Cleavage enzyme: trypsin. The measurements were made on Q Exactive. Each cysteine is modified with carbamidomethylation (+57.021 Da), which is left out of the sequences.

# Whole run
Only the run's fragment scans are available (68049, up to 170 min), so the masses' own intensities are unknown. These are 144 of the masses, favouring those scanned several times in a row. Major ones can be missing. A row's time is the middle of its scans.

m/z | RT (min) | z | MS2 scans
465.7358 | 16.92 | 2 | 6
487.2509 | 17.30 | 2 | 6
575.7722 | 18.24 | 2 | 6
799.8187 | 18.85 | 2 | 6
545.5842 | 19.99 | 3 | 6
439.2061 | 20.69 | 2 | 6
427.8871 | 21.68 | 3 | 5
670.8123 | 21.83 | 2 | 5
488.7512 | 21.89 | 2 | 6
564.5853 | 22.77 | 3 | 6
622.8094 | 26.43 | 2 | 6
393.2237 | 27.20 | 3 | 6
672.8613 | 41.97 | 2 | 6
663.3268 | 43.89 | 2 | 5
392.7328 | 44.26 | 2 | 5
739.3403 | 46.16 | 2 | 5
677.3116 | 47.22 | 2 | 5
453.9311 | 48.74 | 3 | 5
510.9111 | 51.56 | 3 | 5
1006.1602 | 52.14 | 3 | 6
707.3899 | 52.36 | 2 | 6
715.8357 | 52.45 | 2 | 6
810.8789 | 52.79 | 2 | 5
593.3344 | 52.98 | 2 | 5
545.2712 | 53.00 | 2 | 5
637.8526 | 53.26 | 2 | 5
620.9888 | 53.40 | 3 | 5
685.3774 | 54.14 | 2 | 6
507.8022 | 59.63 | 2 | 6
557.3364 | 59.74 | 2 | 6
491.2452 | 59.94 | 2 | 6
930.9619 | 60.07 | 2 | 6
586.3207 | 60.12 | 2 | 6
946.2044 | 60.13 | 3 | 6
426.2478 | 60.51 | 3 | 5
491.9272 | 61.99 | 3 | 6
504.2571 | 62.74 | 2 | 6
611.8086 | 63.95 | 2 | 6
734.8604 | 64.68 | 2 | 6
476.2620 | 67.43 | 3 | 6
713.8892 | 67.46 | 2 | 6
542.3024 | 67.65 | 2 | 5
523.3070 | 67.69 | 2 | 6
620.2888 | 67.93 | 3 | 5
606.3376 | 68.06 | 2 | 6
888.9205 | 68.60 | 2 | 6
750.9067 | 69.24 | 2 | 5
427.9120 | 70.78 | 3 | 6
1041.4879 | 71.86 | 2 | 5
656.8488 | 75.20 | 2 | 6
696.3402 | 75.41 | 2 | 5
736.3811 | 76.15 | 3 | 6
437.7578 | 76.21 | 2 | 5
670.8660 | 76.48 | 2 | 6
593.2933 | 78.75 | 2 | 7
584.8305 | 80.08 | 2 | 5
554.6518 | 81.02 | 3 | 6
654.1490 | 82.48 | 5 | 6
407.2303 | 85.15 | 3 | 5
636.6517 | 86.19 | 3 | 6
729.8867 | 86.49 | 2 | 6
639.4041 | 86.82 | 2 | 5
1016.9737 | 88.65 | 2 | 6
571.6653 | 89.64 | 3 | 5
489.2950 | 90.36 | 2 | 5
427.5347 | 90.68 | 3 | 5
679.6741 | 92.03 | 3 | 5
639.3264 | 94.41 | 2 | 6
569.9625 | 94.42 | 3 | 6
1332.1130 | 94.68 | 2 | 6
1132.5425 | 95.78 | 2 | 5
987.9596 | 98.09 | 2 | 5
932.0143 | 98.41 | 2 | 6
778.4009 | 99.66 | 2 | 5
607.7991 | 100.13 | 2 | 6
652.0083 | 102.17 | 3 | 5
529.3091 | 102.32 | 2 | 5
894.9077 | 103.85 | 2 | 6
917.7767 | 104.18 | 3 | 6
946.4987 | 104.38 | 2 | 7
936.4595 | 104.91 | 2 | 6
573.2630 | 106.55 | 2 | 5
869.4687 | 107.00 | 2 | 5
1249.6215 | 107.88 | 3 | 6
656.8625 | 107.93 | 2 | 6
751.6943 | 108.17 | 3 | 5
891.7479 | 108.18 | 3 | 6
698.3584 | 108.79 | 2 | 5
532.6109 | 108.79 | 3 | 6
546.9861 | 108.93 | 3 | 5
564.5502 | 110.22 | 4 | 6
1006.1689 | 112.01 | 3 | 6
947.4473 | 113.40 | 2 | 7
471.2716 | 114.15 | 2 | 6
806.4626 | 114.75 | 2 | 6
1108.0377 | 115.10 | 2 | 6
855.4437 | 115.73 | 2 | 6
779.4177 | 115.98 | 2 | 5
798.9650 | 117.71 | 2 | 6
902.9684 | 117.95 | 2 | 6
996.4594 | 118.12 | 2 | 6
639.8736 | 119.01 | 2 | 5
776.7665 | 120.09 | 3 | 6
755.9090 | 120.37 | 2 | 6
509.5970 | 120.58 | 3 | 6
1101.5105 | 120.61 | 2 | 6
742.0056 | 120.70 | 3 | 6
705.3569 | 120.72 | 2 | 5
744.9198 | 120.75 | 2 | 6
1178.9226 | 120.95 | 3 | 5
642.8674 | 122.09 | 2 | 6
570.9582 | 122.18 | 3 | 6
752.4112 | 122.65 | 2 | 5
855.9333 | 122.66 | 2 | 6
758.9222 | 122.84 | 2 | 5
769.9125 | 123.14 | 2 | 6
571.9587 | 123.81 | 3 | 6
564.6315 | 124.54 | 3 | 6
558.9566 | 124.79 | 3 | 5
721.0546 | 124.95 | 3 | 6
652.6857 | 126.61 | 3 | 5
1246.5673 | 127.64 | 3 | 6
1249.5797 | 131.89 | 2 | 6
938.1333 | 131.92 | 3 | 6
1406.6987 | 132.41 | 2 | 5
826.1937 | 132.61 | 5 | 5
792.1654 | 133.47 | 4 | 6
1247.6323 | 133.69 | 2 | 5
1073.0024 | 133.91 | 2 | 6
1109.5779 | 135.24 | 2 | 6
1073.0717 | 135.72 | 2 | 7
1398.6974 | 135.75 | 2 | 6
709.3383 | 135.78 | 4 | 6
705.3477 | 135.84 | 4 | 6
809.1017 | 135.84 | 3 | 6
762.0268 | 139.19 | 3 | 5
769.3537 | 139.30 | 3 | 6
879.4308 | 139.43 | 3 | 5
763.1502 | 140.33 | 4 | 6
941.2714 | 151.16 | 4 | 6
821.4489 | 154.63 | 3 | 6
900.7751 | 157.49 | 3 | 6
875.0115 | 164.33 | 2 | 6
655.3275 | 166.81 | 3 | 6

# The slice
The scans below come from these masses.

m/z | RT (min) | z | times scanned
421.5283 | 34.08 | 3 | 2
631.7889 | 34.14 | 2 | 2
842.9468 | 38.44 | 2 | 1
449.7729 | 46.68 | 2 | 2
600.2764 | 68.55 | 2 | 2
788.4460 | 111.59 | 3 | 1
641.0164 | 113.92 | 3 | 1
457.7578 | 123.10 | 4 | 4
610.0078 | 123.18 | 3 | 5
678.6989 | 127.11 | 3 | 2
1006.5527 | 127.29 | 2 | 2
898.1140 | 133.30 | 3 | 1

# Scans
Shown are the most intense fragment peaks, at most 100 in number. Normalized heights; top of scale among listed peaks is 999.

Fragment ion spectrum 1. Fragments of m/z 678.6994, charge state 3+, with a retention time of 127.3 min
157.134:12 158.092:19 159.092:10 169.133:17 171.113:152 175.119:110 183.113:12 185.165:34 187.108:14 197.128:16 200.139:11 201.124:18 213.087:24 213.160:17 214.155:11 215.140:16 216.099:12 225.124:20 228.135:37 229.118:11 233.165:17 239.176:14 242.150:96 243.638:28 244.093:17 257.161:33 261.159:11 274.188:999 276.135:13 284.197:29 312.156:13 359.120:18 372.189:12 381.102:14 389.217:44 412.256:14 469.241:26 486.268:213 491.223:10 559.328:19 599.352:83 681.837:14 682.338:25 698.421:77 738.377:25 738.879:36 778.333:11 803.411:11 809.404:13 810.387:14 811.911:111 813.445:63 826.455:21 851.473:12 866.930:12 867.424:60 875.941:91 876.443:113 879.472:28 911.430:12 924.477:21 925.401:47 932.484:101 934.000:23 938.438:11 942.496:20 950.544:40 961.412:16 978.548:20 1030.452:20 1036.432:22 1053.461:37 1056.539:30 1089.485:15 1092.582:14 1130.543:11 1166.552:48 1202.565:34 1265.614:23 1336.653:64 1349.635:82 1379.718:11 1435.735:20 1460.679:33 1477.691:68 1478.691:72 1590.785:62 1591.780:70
Rank 1: none found

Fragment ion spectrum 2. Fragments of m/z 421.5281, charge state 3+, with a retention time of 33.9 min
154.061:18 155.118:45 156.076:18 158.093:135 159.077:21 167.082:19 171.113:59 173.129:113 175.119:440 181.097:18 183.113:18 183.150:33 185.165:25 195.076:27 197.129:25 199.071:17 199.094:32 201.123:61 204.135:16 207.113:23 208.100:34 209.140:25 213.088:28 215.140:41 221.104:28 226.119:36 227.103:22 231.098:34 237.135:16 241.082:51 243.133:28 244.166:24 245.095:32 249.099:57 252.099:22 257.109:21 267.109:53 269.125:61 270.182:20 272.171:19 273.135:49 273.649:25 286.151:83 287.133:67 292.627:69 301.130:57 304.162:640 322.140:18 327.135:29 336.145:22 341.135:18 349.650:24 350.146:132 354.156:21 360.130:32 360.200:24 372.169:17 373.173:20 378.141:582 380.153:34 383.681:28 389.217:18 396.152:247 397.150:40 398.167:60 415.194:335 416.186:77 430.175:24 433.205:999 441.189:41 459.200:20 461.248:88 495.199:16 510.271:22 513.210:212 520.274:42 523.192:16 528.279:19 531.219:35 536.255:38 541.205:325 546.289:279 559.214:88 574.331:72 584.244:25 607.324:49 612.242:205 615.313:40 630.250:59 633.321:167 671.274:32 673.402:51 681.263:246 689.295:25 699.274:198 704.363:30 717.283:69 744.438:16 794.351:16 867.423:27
Rank 1: EEHYASLEER
ID confidence: 0.98
Marked peaks:
- y3, 433.205
- y2, 304.162
- b3-H2O, 378.141
- y1, 175.119
- y3-H2O, 415.194
- b4-H2O, 541.205
- y4, 546.289
- b3, 396.152
- b5-H2O, 612.242
- b6-H2O, 699.274
- y5, 633.321
- y1-NH3, 158.093
- internal SL-CO, 173.129
- b4, 559.214
- y2-H2O, 286.151
- b6, 717.283
- y2-NH3, 287.133
- internal SL, 201.123
- b5, 630.250
- internal HY, 301.130
- internal EH-H2O, 249.099
- internal EH, 267.109
- b2-H2O, 241.082
- internal HY-CO, 273.135
- internal LE-CO, 215.140
- y5-H2O, 615.313
- a4, 531.219
- y3-H2O(2+), 208.100
- a2, 231.098
- y6, 704.363
- internal LE, 243.133
- y7, 867.423
- y4(2+), 273.649
- internal EHY, 430.175
- internal AS, 159.077
- internal HYAS, 459.200
- y4-H2O, 528.279
- internal SL-H2O, 183.113
- internal YAS, 322.140
- internal HYA, 372.169

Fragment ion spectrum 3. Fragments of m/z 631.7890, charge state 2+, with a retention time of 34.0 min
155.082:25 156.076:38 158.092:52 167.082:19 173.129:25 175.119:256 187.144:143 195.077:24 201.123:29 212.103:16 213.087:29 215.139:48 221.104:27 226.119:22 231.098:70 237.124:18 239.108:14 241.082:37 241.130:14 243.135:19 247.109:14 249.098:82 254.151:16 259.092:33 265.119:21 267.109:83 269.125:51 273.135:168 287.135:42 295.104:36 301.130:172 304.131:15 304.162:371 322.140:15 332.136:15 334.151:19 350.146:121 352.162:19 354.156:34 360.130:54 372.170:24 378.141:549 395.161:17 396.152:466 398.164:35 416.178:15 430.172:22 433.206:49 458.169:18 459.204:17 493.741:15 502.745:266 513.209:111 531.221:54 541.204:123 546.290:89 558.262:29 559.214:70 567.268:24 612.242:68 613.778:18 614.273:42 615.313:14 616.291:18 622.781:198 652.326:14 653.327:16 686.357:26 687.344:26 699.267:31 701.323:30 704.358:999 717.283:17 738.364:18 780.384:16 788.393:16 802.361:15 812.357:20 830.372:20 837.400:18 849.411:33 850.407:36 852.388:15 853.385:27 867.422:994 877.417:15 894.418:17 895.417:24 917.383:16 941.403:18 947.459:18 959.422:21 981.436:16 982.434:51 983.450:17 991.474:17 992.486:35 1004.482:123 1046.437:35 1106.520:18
Same neutral mass as scan 2, at another charge and at about the same time. Recurring here: that scan's b4, b6, y1, y2, y3, y4, y6 and y7.
Rank 1: EEHYASLEER
ID confidence: 0.99
Marked peaks:
- y6, 704.358
- y7, 867.422
- b3-H2O, 378.141
- b3, 396.152
- y2, 304.162
- y8(2+), 502.745
- y1, 175.119
- p-H2O(2+), 622.781
- internal HY, 301.130
- internal HY-CO, 273.135
- b4-H2O, 541.204
- y8, 1004.482
- y4, 546.290
- internal EH, 267.109
- internal EH-H2O, 249.098
- b4, 559.214
- a2, 231.098
- b5-H2O, 612.242
- a4, 531.221
- y1-NH3, 158.092
- y3, 433.206
- internal LE-CO, 215.139
- y2-NH3, 287.135
- b2-H2O, 241.082
- y7-H2O M+1, 850.407
- y7-H2O, 849.411
- b2, 259.092
- y9-H2O(2+), 558.262
- internal SL, 201.123
- internal SL-CO, 173.129
- internal HYA, 372.170
- y9(2+), 567.268
- internal EHY, 430.172
- b7, 830.372
- b7-H2O, 812.357
- internal LE, 243.135
- y5-NH3, 616.291
- b8-H2O, 941.403
- b6, 717.283
- y8-H2O(2+), 493.741
- y3-NH3, 416.178
- internal YAS, 322.140
- internal YAS-H2O, 304.131
- y5-H2O, 615.313

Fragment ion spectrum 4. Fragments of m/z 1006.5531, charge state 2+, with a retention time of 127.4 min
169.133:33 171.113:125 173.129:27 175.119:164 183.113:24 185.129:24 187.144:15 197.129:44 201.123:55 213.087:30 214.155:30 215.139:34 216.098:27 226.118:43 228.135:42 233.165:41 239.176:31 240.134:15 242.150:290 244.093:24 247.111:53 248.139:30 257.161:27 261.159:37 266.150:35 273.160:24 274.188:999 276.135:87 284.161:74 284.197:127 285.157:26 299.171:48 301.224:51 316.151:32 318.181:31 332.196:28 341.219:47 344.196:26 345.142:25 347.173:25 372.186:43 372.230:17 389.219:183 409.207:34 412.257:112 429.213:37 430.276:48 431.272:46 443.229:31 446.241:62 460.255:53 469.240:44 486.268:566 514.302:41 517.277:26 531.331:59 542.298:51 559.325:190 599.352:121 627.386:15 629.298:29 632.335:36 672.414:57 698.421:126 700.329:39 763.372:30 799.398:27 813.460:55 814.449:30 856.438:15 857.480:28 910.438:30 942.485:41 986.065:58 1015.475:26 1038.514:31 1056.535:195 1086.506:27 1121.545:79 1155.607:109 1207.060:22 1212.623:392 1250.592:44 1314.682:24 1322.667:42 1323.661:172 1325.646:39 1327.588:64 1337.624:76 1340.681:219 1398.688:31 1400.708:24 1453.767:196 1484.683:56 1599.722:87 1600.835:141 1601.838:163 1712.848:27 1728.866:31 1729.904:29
Rank 1: AVIQFIQGVNEDVIPDVR
ID confidence: 0.99
Marked peaks:
- y2, 274.188
- y4, 486.268
- y11, 1212.623
- internal IQ, 242.150
- y12, 1340.681
- y13, 1453.767
- y9, 1056.535
- b5, 559.325
- y3, 389.219
- y12-NH3, 1323.661
- y1, 175.119
- y14 M+1, 1601.838
- y14, 1600.835
- b3, 284.197
- y6, 698.421
- b2, 171.113
- y5, 599.352
- b4, 412.257
- y10, 1155.607
- internal QF, 276.135
- internal FIQG, 446.241
- a5, 531.331
- b6, 672.414
- b5-NH3, 542.298
- internal IQG, 299.171
- internal VIQ, 341.219
- y4-NH3, 469.240
- y3-NH3, 372.186
- y12-H2O, 1322.667
- internal FI-CO, 233.165
- y8, 942.485
- internal FI, 261.159
- y9-H2O, 1038.514
- internal PD, 213.087
- internal IQ-CO, 214.155
- internal QF-CO, 248.139
- b8, 857.480
- y2-NH3, 257.161
- internal NE-CO, 216.098
- internal QGV, 285.157
- internal QFIQ, 517.277
- b12, 1314.682
- internal NE, 244.093
- y15-NH3(2+), 856.438

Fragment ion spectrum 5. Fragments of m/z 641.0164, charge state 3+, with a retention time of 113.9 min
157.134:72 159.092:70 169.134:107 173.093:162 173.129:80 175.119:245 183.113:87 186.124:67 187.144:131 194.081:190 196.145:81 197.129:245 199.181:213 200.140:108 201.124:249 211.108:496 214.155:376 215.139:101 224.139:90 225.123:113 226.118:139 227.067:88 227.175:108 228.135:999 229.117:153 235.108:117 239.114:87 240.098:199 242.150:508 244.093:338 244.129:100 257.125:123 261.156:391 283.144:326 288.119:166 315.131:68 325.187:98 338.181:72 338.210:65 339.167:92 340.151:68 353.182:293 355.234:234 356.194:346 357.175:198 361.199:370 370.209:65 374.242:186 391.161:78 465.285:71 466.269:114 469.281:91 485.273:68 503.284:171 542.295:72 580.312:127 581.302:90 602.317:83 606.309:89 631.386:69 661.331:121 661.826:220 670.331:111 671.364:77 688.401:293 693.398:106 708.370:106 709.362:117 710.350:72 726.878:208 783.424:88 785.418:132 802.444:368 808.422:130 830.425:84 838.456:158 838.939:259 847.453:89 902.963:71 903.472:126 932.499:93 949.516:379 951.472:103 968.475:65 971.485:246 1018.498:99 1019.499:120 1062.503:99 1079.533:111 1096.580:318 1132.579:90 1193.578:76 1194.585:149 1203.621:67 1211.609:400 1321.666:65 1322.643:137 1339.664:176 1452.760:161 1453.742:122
Rank 1: VQKLLQDFFNGKELNK
ID confidence: 0.90
Marked peaks:
- b2, 228.135
- internal LQ, 242.150
- b2-NH3, 211.108
- y10, 1211.609
- y2, 261.156
- y8, 949.516
- internal LQ-CO, 214.155
- y7, 802.444
- internal QD, 244.093
- y9, 1096.580
- y6, 688.401
- internal LLQ, 355.234
- y11-NH3(2+), 661.826
- internal LL-CO, 199.181
- y12(2+), 726.878
- internal LQD, 357.175
- y3, 374.242
- y11, 1339.664
- y4, 503.284
- y12, 1452.760
- y14-H2O(2+), 838.456
- y10-NH3, 1194.585
- y11-NH3, 1322.643
- y7-NH3, 785.418
- y11-H2O(2+), 661.331
- y11(2+), 670.331
- a2, 200.140
- internal LL, 227.175
- y2-NH3, 244.129
- y10(2+), 606.309
- y13(2+), 783.424
- internal QDF, 391.161
- y5, 631.386
- y4-H2O, 485.273
- internal GK, 186.124
- y11-H2O, 1321.666

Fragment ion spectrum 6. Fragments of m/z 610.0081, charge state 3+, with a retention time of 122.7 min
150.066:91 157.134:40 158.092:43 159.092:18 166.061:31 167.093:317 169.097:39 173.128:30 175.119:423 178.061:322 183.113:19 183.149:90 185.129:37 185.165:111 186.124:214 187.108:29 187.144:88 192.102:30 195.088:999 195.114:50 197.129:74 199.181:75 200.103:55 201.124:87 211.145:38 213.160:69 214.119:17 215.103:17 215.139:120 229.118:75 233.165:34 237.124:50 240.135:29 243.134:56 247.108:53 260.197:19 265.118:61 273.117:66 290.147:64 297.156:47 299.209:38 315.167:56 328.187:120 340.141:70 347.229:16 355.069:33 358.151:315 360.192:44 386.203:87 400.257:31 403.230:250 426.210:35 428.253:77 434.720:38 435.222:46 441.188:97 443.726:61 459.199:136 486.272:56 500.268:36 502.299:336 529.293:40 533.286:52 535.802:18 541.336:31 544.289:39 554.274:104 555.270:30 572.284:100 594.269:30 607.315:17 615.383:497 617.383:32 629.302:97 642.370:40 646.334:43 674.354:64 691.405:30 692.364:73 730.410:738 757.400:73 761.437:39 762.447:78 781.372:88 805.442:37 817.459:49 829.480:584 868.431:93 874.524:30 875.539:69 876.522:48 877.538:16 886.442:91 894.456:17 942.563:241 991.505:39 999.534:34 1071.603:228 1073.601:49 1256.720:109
Rank 1: GHYTIGKEIVDLVLDR
ID confidence: 0.99
Marked peaks:
- b2, 195.088
- y6, 730.410
- y7, 829.480
- y5, 615.383
- y1, 175.119
- y4, 502.299
- a2, 167.093
- b3, 358.151
- y3, 403.230
- y8, 942.563
- y9, 1071.603
- internal GK, 186.124
- b4, 459.199
- internal TI, 215.139
- internal IVD, 328.187
- internal IV-CO, 185.165
- y11, 1256.720
- b5-H2O, 554.274
- b5, 572.284
- b6, 629.302
- b4-H2O, 441.188
- b8-H2O, 868.431
- b8, 886.442
- internal TI-CO, 187.144
- internal DL-CO, 201.124
- y3-NH3, 386.203
- internal IGKE, 428.253
- internal DL, 229.118
- internal TI-H2O, 197.129
- b7, 757.400
- b3-H2O, 340.141
- internal IV, 213.160
- y2-NH3, 273.117
- y2, 290.147
- internal YT, 265.118
- b8(2+), 443.726
- internal GKE, 315.167
- internal EI, 243.134
- internal YT-H2O, 247.108
- internal YT-CO, 237.124
- y14(2+), 817.459
- internal GKE-H2O, 297.156
- internal YTIG, 435.222
- y1-NH3, 158.092
- a5, 544.289
- internal IGK, 299.209
- b8-H2O(2+), 434.720
- b9(2+), 500.268
- b9, 999.534
- internal TIGK, 400.257
- internal VD-CO, 187.108
- b11(2+), 607.315
- internal VD, 215.103

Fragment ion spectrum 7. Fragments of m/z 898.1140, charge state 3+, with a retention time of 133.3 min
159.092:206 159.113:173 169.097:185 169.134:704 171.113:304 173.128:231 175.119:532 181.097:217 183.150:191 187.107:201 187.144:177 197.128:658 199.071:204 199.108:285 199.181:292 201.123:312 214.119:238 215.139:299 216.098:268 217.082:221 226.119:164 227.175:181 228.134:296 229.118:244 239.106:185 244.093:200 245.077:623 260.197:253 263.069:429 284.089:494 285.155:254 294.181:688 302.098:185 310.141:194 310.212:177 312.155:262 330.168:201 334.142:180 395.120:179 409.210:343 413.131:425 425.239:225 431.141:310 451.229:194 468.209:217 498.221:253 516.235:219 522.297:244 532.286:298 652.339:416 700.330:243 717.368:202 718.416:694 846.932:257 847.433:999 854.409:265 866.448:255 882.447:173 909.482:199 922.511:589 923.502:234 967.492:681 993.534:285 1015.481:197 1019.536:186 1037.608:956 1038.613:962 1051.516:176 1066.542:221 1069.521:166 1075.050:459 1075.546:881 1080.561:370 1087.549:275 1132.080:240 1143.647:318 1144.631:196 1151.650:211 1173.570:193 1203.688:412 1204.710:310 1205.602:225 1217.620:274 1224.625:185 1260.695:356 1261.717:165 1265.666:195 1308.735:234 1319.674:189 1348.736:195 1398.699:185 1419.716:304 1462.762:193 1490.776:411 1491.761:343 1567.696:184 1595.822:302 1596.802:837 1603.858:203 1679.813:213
Rank 1: EGDEISEN(deam)TILATTHITSDYGGIVR
ID confidence: 0.70
Alternatives: EGDEISENTILATTHITSDYGGIVR at M+1, 0.20
The extra dalton could be deamidation or an isotope peak.
Marked peaks for the first candidate:
- y20(2+) M+1, 1075.546
- y9, 967.492
- y1, 175.119
- b3-H2O, 284.089
- y20(2+), 1075.050
- b4-H2O, 413.131
- y14, 1490.776
- y10, 1080.561
- b4, 431.141
- y13, 1419.716
- y11, 1217.620
- b16-H2O(2+), 854.409
- y8, 866.448
- y20-NH3(2+), 1066.542
- y15, 1603.858
- y17(2+), 909.482
- b3, 302.098

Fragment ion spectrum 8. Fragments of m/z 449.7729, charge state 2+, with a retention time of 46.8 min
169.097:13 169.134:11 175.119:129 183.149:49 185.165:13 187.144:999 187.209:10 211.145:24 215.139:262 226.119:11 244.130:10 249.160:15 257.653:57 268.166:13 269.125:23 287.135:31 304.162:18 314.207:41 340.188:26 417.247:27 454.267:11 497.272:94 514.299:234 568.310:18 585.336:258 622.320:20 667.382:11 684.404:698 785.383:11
Rank 1: TLVAPIER
ID confidence: 0.50
Alternatives: TIVAPIER, 0.50
The I/L forms fit the peaks equally well.
Marked peaks for the first candidate:
- a2, 187.144
- y6, 684.404
- b2, 215.139
- y5, 585.336
- y4, 514.299
- y1, 175.119
- y4-NH3, 497.272
- y4(2+), 257.653
- internal PI-CO, 183.149
- b3, 314.207
- y2-NH3, 287.135
- y3, 417.247
- internal PIE, 340.188
- internal PI, 211.145
- y2, 304.162
- y5-NH3, 568.310
- internal VAP, 268.166
- internal AP, 169.097
- y6-NH3, 667.382

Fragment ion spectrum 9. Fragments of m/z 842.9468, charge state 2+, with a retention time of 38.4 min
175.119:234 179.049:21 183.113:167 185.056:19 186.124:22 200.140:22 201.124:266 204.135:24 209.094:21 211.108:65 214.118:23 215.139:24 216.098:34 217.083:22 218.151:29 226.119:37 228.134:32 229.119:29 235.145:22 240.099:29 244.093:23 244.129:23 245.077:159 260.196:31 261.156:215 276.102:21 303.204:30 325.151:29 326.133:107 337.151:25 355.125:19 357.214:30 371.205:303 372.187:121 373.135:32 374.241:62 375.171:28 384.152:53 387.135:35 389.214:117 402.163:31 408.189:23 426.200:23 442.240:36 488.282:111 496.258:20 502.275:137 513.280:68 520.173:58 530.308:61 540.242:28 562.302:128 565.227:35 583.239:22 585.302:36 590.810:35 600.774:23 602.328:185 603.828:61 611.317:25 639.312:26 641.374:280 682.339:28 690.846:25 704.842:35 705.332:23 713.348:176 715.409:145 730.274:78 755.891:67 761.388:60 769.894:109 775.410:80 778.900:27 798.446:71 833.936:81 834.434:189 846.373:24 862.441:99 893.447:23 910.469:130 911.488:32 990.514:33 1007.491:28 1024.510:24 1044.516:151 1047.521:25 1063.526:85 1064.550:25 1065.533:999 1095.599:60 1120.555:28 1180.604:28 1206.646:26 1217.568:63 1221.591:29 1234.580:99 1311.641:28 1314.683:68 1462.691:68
Rank 1: RVDAAKPGDNVGMNIK
ID confidence: 0.99
Marked peaks:
- b3, 371.205
- b6, 641.374
- p-NH3(2+), 834.434
- b14(2+), 713.348
- y10, 1044.516
- b9, 910.469
- y5, 562.302
- b15(2+), 769.894
- p-H2O(2+), 833.936
- y7, 775.410
- y13, 1314.683
- b5, 513.280
- y15-H2O(2+), 755.891
- y3, 374.241
- b15-NH3(2+), 761.388
- internal PGDN, 384.152
- b4, 442.240
- b12(2+), 590.810
- b14-NH3(2+), 704.842
- y2, 260.196
- y3-NH3, 357.214
- internal PGDNVG, 540.242
- b12, 1180.604
- b13, 1311.641
- b10-NH3, 1007.491
- b10, 1024.510
- b9-NH3, 893.447
- b5-NH3, 496.258

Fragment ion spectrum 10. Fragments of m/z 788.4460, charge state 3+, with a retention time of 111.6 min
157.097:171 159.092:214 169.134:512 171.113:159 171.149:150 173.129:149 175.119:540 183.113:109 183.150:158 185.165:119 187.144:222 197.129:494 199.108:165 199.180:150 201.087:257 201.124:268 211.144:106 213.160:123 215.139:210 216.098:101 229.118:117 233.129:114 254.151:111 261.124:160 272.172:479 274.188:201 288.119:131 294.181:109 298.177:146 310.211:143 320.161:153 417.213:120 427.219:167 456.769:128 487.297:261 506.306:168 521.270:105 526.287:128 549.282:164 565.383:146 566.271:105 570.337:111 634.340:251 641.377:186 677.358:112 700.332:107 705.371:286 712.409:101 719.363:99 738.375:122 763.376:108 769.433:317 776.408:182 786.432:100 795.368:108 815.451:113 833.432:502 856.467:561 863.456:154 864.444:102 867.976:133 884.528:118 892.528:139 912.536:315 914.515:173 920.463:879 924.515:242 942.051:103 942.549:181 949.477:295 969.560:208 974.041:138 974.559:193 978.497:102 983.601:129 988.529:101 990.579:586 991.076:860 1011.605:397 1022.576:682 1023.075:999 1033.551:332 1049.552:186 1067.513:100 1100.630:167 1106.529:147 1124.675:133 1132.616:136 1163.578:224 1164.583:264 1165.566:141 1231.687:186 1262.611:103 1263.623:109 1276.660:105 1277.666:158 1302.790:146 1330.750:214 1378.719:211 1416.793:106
Rank 1: VGYPVLVRPSYVLSGAAM(ox)NVVR
ID confidence: 0.99
Marked peaks:
- y19(2+) M+1, 1023.075
- y9, 920.463
- y19-CH4SO(2+) M+1, 991.076
- y19(2+), 1022.576
- y19-CH4SO(2+), 990.579
- y9-CH4SO, 856.467
- y1, 175.119
- y8, 833.432
- y10, 1033.551
- y8-CH4SO, 769.433
- y6, 705.371
- y4, 487.297
- y5, 634.340
- y17(2+), 924.515
- b12, 1330.750
- y2, 274.188
- b11, 1231.687
- y6-CH4SO, 641.377
- y7, 776.408
- y18-CH4SO(2+) M+1, 942.549
- b2, 157.097
- y12-H2O, 1277.666
- b3, 320.161
- internal PVLVR, 565.383
- internal PVL, 310.211
- y18(2+), 974.041
- y11, 1132.616
- y16(2+), 867.976
- b4, 417.213
- b8, 884.528
- y5-CH4SO, 570.337
- y18-CH4SO(2+), 942.051
- y7-CH4SO, 712.409
- internal SGA, 216.098

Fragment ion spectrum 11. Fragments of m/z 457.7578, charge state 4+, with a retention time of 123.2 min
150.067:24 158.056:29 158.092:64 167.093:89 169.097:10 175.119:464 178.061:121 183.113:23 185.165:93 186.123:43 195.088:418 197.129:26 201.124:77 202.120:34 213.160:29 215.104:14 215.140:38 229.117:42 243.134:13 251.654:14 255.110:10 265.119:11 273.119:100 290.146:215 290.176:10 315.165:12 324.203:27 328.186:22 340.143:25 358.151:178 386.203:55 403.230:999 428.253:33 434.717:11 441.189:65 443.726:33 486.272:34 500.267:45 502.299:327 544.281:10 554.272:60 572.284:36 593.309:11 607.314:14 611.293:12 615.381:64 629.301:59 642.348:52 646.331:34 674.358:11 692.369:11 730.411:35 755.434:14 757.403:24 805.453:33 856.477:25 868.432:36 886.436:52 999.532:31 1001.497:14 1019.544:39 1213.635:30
The same neutral mass as scan 6, at another charge. Recurring here: that scan's b9(2+), b11(2+), y1, y2, y3, y4, y5 and y6.
Rank 1: GHYTIGKEIVDLVLDR
ID confidence: 0.99
Marked peaks:
- y3, 403.230
- y1, 175.119
- b2, 195.088
- y4, 502.299
- y2, 290.146
- b3, 358.151
- y2-NH3, 273.119
- internal IV-CO, 185.165
- a2, 167.093
- internal DL-CO, 201.124
- b4-H2O, 441.189
- y5, 615.381
- y1-NH3, 158.092
- b5-H2O, 554.272
- b6, 629.301
- y3-NH3, 386.203
- b8, 886.436
- b9(2+), 500.267
- internal GK, 186.123
- internal DL, 229.117
- internal TI, 215.140
- b8-H2O, 868.432
- b5, 572.284
- y6, 730.411
- y3(2+), 202.120
- internal IGKE, 428.253
- b8(2+), 443.726
- b9, 999.532
- internal IV, 213.160
- internal TI-H2O, 197.129
- b3-H2O, 340.143
- b7, 757.403
- internal IVD, 328.186
- y4(2+), 251.654
- b11(2+), 607.314
- internal VD, 215.104
- internal EI, 243.134
- internal GKE, 315.165
- b6-H2O, 611.293
- b8-H2O(2+), 434.717
- internal YT, 265.119

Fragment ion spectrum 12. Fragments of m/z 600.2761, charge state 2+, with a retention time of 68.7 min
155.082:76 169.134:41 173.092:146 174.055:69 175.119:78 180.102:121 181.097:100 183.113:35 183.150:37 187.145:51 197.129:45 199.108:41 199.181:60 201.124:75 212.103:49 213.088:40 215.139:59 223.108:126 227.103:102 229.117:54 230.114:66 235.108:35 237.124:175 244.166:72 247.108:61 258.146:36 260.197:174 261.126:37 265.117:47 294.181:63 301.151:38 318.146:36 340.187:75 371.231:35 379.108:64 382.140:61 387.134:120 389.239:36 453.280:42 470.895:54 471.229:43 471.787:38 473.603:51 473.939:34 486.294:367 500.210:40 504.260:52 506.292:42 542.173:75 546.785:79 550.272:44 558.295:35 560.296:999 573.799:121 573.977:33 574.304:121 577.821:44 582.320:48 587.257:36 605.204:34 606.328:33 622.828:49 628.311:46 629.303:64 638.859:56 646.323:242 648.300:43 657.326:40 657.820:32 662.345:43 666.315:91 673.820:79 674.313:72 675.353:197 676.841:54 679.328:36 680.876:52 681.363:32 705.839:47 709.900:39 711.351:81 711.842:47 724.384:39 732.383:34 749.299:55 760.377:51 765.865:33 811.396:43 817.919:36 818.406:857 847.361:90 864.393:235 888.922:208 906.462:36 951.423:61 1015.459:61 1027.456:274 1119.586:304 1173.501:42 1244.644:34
Rank 1: ATYW(diox)CPELK
ID confidence: 0.90
Marked peaks:
- y4, 486.294
- y7, 1027.456
- y5, 646.323
- y6, 864.393
- y2, 260.197
- b2, 173.092
- internal CPE, 387.134
- y6-NH3, 847.361
- b2-H2O, 155.082
- internal PEL, 340.187
- internal YW(diox)C, 542.173
- y5-NH3, 629.303
- y5-H2O, 628.311
- b3-H2O, 318.146
- y3, 389.239
- y3-H2O, 371.231
- internal W(diox)CPE, 605.204

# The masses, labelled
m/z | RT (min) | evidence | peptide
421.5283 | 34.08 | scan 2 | EEHYASLEER
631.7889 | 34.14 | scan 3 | EEHYASLEER
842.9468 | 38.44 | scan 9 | RVDAAKPGDNVGMNIK
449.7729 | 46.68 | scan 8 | TLVAPIER (I or L uncertain)
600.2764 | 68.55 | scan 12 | ATYW(diox)CPELK
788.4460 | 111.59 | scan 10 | VGYPVLVRPSYVLSGAAM(ox)NVVR
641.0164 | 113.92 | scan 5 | VQKLLQDFFNGKELNK
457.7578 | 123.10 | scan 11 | GHYTIGKEIVDLVLDR
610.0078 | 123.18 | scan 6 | GHYTIGKEIVDLVLDR
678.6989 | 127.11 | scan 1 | not assigned
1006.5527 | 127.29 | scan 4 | AVIQFIQGVNEDVIPDVR
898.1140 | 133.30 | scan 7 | EGDEISEN(deam)TILATTHITSDYGGIVR (uncertain)